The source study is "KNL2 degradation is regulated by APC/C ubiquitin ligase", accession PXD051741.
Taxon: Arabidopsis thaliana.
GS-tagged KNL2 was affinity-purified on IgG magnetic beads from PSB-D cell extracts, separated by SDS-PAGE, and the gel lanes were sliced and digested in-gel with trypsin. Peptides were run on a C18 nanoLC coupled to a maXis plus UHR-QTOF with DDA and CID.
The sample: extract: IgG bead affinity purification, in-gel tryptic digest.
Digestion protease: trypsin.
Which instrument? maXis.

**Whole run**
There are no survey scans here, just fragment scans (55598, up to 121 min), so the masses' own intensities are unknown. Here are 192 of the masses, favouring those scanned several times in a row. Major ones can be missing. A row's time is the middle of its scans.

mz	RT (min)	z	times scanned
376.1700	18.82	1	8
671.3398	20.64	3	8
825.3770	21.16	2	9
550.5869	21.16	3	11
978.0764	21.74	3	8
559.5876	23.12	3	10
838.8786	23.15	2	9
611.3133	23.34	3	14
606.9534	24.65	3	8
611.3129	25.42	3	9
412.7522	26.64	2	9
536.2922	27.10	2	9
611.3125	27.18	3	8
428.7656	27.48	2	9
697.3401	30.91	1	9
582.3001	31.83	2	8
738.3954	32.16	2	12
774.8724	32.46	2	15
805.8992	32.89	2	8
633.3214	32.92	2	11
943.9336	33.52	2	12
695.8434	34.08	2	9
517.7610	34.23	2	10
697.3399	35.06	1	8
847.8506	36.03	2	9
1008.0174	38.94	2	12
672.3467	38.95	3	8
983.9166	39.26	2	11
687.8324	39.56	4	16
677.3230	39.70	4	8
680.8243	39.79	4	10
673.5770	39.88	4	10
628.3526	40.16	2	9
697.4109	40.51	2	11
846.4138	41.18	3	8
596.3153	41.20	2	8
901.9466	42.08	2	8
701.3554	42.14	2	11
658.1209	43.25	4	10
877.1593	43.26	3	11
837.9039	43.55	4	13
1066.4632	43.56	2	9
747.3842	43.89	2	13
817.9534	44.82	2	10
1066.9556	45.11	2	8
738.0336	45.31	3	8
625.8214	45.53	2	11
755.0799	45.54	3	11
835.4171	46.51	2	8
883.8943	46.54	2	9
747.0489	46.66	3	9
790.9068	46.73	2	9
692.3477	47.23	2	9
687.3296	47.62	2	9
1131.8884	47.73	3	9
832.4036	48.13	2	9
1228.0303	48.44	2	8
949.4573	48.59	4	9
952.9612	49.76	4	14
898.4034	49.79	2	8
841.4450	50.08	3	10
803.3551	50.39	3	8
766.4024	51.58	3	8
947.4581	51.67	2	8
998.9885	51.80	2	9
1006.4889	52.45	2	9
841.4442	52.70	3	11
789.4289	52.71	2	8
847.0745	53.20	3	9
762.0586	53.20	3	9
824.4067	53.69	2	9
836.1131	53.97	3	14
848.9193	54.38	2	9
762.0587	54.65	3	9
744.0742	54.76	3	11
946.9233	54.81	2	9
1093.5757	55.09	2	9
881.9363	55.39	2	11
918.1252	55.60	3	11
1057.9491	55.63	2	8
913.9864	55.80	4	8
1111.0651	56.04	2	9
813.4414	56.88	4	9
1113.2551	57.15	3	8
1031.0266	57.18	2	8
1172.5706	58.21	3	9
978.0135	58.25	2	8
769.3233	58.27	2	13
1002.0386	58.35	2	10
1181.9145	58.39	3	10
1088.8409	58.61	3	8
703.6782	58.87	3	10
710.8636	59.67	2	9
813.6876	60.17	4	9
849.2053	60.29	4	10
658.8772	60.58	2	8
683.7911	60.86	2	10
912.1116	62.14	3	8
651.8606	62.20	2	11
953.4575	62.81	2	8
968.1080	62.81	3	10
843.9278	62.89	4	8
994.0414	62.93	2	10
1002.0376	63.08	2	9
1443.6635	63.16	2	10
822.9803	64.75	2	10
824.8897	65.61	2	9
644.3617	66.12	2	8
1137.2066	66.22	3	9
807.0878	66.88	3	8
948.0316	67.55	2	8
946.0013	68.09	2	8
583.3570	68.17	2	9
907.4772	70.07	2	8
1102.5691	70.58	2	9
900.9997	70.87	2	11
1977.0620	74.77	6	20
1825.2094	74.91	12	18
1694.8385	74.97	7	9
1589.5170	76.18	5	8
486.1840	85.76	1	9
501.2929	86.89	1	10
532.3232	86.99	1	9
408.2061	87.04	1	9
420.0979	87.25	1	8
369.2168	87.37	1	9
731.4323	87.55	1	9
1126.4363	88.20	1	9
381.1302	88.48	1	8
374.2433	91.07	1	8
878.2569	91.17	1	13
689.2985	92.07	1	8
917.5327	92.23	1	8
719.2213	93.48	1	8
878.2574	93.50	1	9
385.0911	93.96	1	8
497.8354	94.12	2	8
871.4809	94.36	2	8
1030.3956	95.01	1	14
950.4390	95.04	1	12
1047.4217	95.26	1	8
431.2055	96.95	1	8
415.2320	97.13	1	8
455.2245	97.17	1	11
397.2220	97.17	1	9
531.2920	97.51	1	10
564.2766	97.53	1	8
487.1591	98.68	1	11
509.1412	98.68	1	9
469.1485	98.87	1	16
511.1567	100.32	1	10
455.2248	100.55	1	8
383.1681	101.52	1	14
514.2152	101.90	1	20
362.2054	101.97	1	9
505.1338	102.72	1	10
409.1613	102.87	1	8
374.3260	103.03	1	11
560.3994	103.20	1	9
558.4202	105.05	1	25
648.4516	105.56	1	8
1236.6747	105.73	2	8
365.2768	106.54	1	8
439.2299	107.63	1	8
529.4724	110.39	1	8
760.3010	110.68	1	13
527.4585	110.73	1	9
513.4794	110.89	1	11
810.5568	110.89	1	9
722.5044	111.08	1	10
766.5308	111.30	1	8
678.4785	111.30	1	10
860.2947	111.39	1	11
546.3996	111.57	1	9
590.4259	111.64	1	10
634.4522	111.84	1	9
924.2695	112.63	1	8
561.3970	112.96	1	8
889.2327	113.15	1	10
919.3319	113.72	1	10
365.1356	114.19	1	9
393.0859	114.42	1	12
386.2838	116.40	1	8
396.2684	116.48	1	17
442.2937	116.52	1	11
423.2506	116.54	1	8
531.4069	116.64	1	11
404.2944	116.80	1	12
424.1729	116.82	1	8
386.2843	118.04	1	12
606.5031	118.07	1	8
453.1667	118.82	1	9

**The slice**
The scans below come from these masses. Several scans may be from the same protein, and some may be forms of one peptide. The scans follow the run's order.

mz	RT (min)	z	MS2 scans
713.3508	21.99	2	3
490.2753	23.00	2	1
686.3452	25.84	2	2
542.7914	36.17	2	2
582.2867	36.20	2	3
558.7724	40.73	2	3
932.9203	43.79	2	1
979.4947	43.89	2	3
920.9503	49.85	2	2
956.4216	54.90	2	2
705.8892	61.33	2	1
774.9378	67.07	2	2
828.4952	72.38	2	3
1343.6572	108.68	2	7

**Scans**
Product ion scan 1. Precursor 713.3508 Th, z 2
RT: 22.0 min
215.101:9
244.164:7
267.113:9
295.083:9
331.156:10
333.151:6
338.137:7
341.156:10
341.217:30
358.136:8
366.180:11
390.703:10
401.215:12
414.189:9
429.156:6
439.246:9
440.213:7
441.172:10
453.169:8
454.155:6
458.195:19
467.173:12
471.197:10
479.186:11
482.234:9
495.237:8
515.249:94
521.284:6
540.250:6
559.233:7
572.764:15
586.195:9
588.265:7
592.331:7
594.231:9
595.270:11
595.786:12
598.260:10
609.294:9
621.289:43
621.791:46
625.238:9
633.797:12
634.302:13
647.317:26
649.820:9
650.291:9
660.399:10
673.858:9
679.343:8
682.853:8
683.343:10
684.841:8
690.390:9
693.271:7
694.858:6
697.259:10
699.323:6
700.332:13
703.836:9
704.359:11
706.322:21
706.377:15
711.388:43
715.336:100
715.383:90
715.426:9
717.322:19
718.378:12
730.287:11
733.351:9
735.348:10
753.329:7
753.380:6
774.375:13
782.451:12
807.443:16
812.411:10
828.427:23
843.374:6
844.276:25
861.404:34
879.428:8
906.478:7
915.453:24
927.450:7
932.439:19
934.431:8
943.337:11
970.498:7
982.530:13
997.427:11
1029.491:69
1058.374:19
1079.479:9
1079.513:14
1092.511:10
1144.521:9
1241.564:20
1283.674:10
Ranked matches:
#1 LAPDPASQSASPER (99%)
From: 3-phosphoinositide-dependent protein kinase 2 (PDPK2, Q4V3C8)
Marked peaks: 515.249 (y10^2); 1029.491 (y10); 621.791 (y12^2+i); 621.289 (y12^2); 861.404 (y8); 1241.564 (y12); 932.439 (y9); 572.764 (y11^2); 774.375 (y7); 401.215 (y3); 1144.521 (y11)

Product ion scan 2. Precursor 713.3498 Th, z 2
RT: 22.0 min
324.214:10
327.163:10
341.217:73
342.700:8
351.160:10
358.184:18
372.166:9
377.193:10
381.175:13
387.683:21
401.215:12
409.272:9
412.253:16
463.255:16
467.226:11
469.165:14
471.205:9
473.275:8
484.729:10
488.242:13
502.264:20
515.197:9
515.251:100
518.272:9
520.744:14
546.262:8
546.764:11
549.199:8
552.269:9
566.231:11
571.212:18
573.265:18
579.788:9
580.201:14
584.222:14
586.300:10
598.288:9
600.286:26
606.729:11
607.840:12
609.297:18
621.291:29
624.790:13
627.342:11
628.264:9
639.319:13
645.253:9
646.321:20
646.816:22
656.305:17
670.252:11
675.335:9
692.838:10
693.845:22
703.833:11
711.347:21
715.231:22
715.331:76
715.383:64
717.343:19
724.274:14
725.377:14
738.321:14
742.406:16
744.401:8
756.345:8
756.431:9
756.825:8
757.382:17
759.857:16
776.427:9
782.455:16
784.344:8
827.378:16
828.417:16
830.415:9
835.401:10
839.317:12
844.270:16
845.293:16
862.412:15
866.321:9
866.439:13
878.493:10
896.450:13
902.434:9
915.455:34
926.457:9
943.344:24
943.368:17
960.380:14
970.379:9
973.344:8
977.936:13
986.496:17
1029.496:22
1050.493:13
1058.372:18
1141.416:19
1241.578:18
The same precursor as scan 1 and at about the same time. The peaks in common include scan 1's y3, y10, y10^2, y12 and y12^2.
Ranked matches:
#1 LAPDPASQSASPER (90%)
From: 3-phosphoinositide-dependent protein kinase 2 (PDPK2, Q4V3C8)
Marked peaks: 515.251 (y10^2); 621.291 (y12^2); 1029.496 (y10); 646.321 (y6); 1241.578 (y12); 488.242 (y4); 401.215 (y3)

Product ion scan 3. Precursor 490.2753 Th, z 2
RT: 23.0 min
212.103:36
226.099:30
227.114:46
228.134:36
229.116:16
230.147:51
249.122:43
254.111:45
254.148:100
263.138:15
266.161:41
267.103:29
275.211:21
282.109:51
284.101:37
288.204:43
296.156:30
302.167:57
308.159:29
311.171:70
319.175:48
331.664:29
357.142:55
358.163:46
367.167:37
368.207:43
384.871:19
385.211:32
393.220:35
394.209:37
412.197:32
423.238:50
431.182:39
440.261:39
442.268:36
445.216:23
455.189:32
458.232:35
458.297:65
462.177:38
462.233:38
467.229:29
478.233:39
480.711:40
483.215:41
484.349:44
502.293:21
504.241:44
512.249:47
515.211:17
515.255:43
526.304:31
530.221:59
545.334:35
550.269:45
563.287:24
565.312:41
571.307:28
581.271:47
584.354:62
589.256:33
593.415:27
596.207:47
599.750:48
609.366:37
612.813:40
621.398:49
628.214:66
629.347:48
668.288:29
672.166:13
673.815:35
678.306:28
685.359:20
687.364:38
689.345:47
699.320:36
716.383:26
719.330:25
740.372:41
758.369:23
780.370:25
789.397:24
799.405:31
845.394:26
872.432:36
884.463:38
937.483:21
Ranked matches: none found

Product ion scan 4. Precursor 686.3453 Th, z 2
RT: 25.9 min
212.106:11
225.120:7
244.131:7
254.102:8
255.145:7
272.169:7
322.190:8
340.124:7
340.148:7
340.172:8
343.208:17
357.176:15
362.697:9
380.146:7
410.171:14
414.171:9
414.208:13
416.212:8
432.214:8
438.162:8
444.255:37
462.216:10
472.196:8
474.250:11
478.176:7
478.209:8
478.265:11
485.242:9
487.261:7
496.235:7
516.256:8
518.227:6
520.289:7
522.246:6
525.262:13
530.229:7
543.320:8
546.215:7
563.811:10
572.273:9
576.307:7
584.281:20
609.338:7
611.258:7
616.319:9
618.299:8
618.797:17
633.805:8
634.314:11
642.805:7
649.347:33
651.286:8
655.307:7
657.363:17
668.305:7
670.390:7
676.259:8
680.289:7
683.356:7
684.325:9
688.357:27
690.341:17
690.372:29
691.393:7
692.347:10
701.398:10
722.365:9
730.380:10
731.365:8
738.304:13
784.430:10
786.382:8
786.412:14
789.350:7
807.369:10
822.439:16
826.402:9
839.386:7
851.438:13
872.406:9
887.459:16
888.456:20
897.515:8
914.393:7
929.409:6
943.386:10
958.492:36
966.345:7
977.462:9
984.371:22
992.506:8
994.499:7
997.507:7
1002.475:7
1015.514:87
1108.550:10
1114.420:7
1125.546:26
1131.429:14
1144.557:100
Ranked matches:
#1 NIEGATENVTAPR (99%)
From: folate gamma-glutamyl hydrolase (AT9943_LOCUS5850, A0A7G2E3Y8)
Marked peaks: 1144.557 (y11); 1015.514 (y10); 444.255 (y4); 958.492 (y9); 657.363 (y6); 343.208 (y3); 887.459 (y8); 357.176 (b3); 786.412 (y7); 543.320 (y5); 255.145 (y2-17); 272.169 (y2); 997.507 (y10-18); 340.148 (b3-17)

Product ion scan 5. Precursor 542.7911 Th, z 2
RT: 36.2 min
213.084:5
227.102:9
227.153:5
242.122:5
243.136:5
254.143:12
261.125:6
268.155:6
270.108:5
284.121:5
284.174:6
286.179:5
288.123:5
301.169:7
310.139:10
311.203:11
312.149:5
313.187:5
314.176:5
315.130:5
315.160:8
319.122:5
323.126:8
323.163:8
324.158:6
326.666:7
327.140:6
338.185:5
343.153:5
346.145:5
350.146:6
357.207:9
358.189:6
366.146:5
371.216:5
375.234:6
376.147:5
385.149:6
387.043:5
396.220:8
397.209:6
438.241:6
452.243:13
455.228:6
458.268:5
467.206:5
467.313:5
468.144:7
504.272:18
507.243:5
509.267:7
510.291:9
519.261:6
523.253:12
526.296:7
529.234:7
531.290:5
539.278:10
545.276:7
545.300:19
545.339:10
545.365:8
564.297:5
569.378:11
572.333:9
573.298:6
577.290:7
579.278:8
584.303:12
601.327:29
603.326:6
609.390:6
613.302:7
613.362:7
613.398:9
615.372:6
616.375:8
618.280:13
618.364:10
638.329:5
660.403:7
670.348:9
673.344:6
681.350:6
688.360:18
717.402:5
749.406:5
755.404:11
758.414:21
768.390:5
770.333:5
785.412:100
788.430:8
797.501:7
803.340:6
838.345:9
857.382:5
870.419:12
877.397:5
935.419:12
Ranked matches:
#1 WLPSPETVR (90%)
From: Large ribosomal subunit protein mL101 (rPPR4) (At1g60770, O22714)
Marked peaks: 785.412 (y7); 601.327 (y5); 504.272 (y4); 688.360 (y6); 584.303 (y5-17); 670.348 (y6-18); 301.169 (y5^2); 375.234 (y3); 768.390 (y7-17)

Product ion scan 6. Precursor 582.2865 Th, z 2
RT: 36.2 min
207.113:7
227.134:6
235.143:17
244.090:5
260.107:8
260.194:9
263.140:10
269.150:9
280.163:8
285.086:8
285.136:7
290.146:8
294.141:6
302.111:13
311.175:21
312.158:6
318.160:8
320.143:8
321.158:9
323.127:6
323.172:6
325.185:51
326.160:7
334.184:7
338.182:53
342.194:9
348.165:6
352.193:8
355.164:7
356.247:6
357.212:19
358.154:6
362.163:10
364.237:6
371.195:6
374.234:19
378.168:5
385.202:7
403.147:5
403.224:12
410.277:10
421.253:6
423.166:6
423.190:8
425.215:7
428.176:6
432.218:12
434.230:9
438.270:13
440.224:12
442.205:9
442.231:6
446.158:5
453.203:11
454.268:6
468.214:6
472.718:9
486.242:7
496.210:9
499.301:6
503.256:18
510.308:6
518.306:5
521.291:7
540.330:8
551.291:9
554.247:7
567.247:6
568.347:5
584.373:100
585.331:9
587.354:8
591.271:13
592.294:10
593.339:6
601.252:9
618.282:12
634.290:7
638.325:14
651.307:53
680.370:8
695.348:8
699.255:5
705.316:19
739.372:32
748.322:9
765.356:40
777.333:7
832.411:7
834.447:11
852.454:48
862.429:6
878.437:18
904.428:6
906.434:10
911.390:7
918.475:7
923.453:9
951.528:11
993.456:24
Ranked matches:
#1 AVDINPTDYR (99%)
From: Anaphase-promoting complex subunit 8 (APC8, Q9STS3)
Marked peaks: 338.182 (y2); 651.307 (y5); 765.356 (y6); 993.456 (y8); 878.437 (y7); 453.203 (y3); 321.158 (y2-17); 748.322 (y6-17); 326.160 (y5^2); 554.247 (y4); 634.290 (y5-17)

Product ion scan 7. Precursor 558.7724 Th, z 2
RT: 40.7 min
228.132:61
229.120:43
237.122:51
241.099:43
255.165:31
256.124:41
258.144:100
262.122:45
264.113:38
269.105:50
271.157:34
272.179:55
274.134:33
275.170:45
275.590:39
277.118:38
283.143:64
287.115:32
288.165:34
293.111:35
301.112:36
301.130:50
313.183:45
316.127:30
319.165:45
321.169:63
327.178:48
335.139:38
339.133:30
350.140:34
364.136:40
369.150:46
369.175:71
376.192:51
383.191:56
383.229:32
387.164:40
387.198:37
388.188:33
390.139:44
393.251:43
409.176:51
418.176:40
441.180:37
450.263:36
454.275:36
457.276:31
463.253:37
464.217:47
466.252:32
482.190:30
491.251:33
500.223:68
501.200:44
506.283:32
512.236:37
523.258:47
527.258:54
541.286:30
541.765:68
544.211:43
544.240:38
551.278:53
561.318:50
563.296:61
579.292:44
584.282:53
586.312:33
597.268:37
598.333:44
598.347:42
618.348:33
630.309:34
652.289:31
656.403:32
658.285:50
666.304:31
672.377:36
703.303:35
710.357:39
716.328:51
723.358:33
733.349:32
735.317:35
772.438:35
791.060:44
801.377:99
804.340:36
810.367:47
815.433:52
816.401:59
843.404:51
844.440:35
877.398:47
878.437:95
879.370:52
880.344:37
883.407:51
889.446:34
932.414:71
Ranked matches:
#1 ALMSYFEQK (90%)
From: Large ribosomal subunit protein mL101 (rPPR4) (At1g60770, O22714)
Marked peaks: 258.144 (y2-17); 801.377 (y6); 932.414 (y7); 551.278 (y4); 523.258 (y8^2); 275.170 (y2)

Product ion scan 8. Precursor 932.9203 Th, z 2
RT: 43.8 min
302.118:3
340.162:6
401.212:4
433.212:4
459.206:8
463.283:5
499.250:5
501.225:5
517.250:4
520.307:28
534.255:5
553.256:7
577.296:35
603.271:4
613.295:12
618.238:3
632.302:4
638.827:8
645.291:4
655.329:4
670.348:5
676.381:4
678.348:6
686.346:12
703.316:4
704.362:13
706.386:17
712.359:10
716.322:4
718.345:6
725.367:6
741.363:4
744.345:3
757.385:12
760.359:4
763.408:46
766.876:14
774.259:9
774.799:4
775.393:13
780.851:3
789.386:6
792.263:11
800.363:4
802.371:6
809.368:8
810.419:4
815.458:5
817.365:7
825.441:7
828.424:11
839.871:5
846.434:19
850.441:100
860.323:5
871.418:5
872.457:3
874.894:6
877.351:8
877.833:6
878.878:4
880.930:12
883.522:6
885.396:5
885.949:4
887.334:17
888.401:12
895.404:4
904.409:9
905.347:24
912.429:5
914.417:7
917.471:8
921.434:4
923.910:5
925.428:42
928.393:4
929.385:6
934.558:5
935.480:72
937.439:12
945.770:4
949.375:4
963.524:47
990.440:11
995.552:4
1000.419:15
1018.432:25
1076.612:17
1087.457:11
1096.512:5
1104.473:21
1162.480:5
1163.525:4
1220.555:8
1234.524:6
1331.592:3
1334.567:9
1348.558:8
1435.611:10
Ranked matches:
#1 DTELWGDDAADFKPER (90%)
From: hypothetical protein (AT9943_LOCUS11040, A0A7G2EQ69)
Marked peaks: 459.206 (b4); 1220.555 (y11); 923.910 (precursor-18^2); 401.212 (y3); 676.381 (y5); 1163.525 (y10); 760.359 (y13^2); 645.291 (b5)

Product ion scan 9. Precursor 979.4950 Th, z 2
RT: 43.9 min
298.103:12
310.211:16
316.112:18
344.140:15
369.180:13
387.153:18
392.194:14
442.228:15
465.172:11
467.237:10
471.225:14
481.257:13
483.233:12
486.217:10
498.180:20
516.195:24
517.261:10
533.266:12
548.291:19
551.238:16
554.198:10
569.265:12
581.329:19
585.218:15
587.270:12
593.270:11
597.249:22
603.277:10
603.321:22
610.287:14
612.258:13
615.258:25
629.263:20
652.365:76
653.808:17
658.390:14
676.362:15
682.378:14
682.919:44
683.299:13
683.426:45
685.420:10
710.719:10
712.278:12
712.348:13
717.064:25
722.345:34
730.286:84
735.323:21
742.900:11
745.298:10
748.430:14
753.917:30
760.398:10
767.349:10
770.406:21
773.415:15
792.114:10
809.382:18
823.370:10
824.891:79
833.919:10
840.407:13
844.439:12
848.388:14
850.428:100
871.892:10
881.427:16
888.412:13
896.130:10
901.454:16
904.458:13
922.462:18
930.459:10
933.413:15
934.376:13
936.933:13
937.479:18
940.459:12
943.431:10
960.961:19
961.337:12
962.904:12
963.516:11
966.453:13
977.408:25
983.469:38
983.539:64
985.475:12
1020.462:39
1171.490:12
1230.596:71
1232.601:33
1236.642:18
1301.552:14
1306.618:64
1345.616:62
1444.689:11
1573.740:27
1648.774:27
Ranked matches:
#1 VPLPSSAPASELSPEAYSR (90%)
From: DEAD-box ATP-dependent RNA helicase 14 (RH14, Q8H136)
Marked peaks: 824.891 (y16^2); 652.365 (b7); 1306.618 (y12); 722.345 (y6); 1648.774 (y16); 581.329 (b6); 809.382 (y7); 1236.642 (b13); 922.462 (y8); 653.808 (y12^2); 881.427 (y17^2); 310.211 (b3); 904.458 (y8-18); 767.349 (y15-18^2)

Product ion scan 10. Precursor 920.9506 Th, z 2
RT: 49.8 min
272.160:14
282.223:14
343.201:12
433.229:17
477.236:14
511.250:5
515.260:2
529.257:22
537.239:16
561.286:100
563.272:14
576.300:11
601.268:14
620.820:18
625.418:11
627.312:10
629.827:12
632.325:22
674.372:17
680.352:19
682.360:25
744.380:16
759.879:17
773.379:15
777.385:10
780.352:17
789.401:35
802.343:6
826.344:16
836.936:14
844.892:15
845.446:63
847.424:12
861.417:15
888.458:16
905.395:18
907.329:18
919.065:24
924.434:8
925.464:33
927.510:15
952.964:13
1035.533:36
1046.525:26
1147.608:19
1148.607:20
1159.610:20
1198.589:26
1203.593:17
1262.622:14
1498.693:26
Ranked matches:
#1 GITAGENYFVDLPETSK (99%)
From: a variant or close relative of Large ribosomal subunit protein mL101 (rPPR4) (At1g60770, O22714)
Marked peaks: 561.286 (y5); 1035.533 (y9); 789.401 (y7); 1198.589 (y10); 1498.693 (y13); 529.257 (b6); 674.372 (y6); 888.458 (y8); 272.160 (b3); 1262.622 (b12-18); 343.201 (b4); 511.250 (b6-18)

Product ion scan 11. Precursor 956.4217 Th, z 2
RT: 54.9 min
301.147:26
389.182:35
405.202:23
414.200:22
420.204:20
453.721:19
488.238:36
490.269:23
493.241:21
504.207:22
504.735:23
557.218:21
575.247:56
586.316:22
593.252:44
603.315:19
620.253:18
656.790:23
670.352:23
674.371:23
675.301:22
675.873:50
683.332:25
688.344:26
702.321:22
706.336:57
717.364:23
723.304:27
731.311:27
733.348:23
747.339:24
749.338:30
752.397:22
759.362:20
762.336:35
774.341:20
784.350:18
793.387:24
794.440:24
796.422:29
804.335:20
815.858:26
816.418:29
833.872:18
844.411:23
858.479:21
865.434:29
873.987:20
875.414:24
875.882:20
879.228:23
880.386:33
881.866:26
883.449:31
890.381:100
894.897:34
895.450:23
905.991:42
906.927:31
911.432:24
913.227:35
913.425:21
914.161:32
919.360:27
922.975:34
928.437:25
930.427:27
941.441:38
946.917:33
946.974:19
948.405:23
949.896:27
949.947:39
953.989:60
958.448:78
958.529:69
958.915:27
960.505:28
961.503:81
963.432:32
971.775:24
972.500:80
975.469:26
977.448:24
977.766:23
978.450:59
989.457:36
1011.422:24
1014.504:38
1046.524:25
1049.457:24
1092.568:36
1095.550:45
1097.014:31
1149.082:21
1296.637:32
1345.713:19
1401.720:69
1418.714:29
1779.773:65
Ranked matches: no peptide assigned

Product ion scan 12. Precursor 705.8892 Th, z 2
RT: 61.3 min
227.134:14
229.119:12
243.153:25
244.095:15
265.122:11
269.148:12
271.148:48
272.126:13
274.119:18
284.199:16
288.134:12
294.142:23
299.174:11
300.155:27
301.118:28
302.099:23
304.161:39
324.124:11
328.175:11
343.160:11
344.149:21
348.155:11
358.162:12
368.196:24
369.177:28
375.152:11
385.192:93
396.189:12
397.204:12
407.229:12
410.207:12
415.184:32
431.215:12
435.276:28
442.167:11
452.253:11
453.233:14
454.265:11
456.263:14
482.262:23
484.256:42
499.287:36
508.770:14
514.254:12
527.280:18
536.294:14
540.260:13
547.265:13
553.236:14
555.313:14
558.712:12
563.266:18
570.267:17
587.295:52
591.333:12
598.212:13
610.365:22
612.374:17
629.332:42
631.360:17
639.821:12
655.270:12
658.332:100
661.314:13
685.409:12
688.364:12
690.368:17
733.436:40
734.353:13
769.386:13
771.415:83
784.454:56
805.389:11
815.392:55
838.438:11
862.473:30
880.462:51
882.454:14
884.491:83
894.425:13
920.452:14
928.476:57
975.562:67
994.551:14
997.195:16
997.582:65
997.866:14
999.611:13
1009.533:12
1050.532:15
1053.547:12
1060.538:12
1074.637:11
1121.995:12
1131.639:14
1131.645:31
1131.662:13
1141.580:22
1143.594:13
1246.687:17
Ranked matches:
#1 GGEGLLLIAPWER (99%)
From: Probable DEAD-box ATP-dependent RNA helicase 48 (RH48, Q9C8S9)
Marked peaks: 658.332 (y5); 771.415 (y6); 884.491 (y7); 997.582 (y8); 587.295 (y4); 304.161 (y2); 499.287 (y8^2); 301.118 (b4); 300.155 (int. EGL); 527.280 (b6); 570.267 (y4-17); 284.199 (int. GLL); 244.095 (b3); 396.189 (b5-18)

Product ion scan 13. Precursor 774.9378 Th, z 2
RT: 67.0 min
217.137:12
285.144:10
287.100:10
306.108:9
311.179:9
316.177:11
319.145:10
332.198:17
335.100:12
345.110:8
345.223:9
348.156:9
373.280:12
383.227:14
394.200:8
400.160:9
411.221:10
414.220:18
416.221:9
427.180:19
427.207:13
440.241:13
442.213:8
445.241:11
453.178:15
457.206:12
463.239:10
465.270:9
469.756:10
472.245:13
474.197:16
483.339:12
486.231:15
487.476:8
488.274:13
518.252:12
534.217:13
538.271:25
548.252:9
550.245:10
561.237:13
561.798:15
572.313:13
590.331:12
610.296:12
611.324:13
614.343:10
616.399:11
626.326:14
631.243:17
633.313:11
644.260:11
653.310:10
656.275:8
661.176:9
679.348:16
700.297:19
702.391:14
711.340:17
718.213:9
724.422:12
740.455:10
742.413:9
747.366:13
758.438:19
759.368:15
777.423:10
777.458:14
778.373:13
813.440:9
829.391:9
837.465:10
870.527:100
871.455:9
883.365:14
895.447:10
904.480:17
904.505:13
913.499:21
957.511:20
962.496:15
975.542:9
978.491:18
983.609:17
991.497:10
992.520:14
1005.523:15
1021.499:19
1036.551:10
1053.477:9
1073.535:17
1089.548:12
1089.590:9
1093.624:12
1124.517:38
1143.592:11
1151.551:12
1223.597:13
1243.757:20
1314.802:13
Ranked matches:
#1 SM(+15.99)AFLLPAIETVLK (90%)
From: Probable DEAD-box ATP-dependent RNA helicase 48 (RH48, Q9C8S9) (or a close relative)
Marked peaks: 870.527 (y8); 1243.757 (y11); 983.609 (y9); 679.348 (b6); 453.178 (b4); 1314.802 (y12); 1089.548 (b10); 306.108 (b3); 548.252 (b5-18)

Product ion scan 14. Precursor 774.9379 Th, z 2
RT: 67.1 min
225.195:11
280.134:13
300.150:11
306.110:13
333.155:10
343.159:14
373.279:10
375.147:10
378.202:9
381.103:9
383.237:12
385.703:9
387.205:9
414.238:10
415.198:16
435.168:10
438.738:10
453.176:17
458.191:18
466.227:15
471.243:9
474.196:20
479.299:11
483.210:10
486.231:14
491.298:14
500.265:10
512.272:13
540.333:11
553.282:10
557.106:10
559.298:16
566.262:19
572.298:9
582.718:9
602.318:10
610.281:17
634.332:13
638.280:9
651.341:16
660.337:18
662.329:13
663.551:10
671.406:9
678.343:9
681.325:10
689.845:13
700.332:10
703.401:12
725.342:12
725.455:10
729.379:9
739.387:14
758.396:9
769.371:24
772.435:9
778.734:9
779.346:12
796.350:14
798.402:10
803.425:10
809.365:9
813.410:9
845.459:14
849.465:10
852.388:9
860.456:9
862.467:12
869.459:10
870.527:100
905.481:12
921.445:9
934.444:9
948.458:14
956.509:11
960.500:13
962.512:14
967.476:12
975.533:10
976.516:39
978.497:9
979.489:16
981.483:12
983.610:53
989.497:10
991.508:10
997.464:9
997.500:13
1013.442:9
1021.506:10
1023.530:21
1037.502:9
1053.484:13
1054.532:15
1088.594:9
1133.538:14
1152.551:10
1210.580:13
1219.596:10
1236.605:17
The same precursor as scan 13 and at about the same time. Recurring here: scan 13's b3, b4, y8 and y9.
Ranked matches:
#1 SM(+15.99)AFLLPAIETVLK (90%)
From: Probable DEAD-box ATP-dependent RNA helicase 48 (RH48, Q9C8S9) (or a close relative)
Marked peaks: 870.527 (y8); 983.610 (y9); 566.262 (b5); 453.176 (b4); 306.110 (b3); 540.333 (y10-17^2); 435.168 (b4-18)

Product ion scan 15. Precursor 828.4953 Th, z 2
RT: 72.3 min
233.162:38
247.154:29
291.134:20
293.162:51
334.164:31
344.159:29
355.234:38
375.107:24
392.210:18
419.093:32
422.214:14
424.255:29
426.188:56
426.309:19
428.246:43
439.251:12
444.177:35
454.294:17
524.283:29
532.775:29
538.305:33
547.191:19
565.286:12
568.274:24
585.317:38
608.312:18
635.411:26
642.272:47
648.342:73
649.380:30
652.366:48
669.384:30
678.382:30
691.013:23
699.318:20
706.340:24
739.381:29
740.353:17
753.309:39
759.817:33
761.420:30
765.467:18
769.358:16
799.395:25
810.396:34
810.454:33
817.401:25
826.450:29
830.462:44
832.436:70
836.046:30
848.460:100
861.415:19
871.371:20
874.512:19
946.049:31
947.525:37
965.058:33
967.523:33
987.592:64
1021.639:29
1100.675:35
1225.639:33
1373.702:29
Ranked matches:
#1 QSLGGLLILLPQTFR (80%)
#2 something else (20%)
From: Nicalin (At3g44330, A0A654FDL4), if the peptide is right
Marked peaks: 648.342 (y5); 987.592 (y8); 426.188 (b5-17); 652.366 (b7-17); 1100.675 (y9); 761.420 (y6); 669.384 (b7); 874.512 (y7)

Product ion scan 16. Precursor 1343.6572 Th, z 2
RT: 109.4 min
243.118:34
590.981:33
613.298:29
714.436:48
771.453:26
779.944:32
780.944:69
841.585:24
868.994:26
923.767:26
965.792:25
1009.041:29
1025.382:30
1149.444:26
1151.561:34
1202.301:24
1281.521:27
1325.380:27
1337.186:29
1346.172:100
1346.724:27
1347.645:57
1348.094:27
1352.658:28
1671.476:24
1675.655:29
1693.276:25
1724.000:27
Ranked matches: unassigned

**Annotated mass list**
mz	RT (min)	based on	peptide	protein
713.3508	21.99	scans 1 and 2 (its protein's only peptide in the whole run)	LAPDPASQSASPER	PDPK2 (rests on one peptide)
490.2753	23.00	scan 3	not assigned	-
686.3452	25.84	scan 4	NIEGATENVTAPR	folate gamma-glutamyl hydrolase (A0A7G2E3Y8)
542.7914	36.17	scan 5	WLPSPETVR	At1g60770
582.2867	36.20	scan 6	AVDINPTDYR	APC8
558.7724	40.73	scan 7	ALMSYFEQK	At1g60770
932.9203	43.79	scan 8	DTELWGDDAADFKPER	hypothetical protein (A0A7G2EQ69)
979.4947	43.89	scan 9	VPLPSSAPASELSPEAYSR	RH14
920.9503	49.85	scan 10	GITAGENYFVDLPETSK	a variant or close relative of At1g60770
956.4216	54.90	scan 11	not assigned	-
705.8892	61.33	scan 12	GGEGLLLIAPWER	RH48
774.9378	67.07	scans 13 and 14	SM(+15.99)AFLLPAIETVLK	RH48 (or a close relative)
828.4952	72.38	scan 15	QSLGGLLILLPQTFR (uncertain)	Nicalin (A0A654FDL4), if the peptide is right
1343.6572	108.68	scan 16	not assigned	-

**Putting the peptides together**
- Scans 5, 7 and 10: 3 peptides of Large ribosomal subunit protein mL101 (rPPR4) (At1g60770, O22714) or of its close relatives.
- Scans 12, 13 and 14: 2 peptides of Probable DEAD-box ATP-dependent RNA helicase 48 (RH48, Q9C8S9). These scans cover residues 379-392 and 684-696 of its 798 residues. 1 of the peptides could also come from a close relative.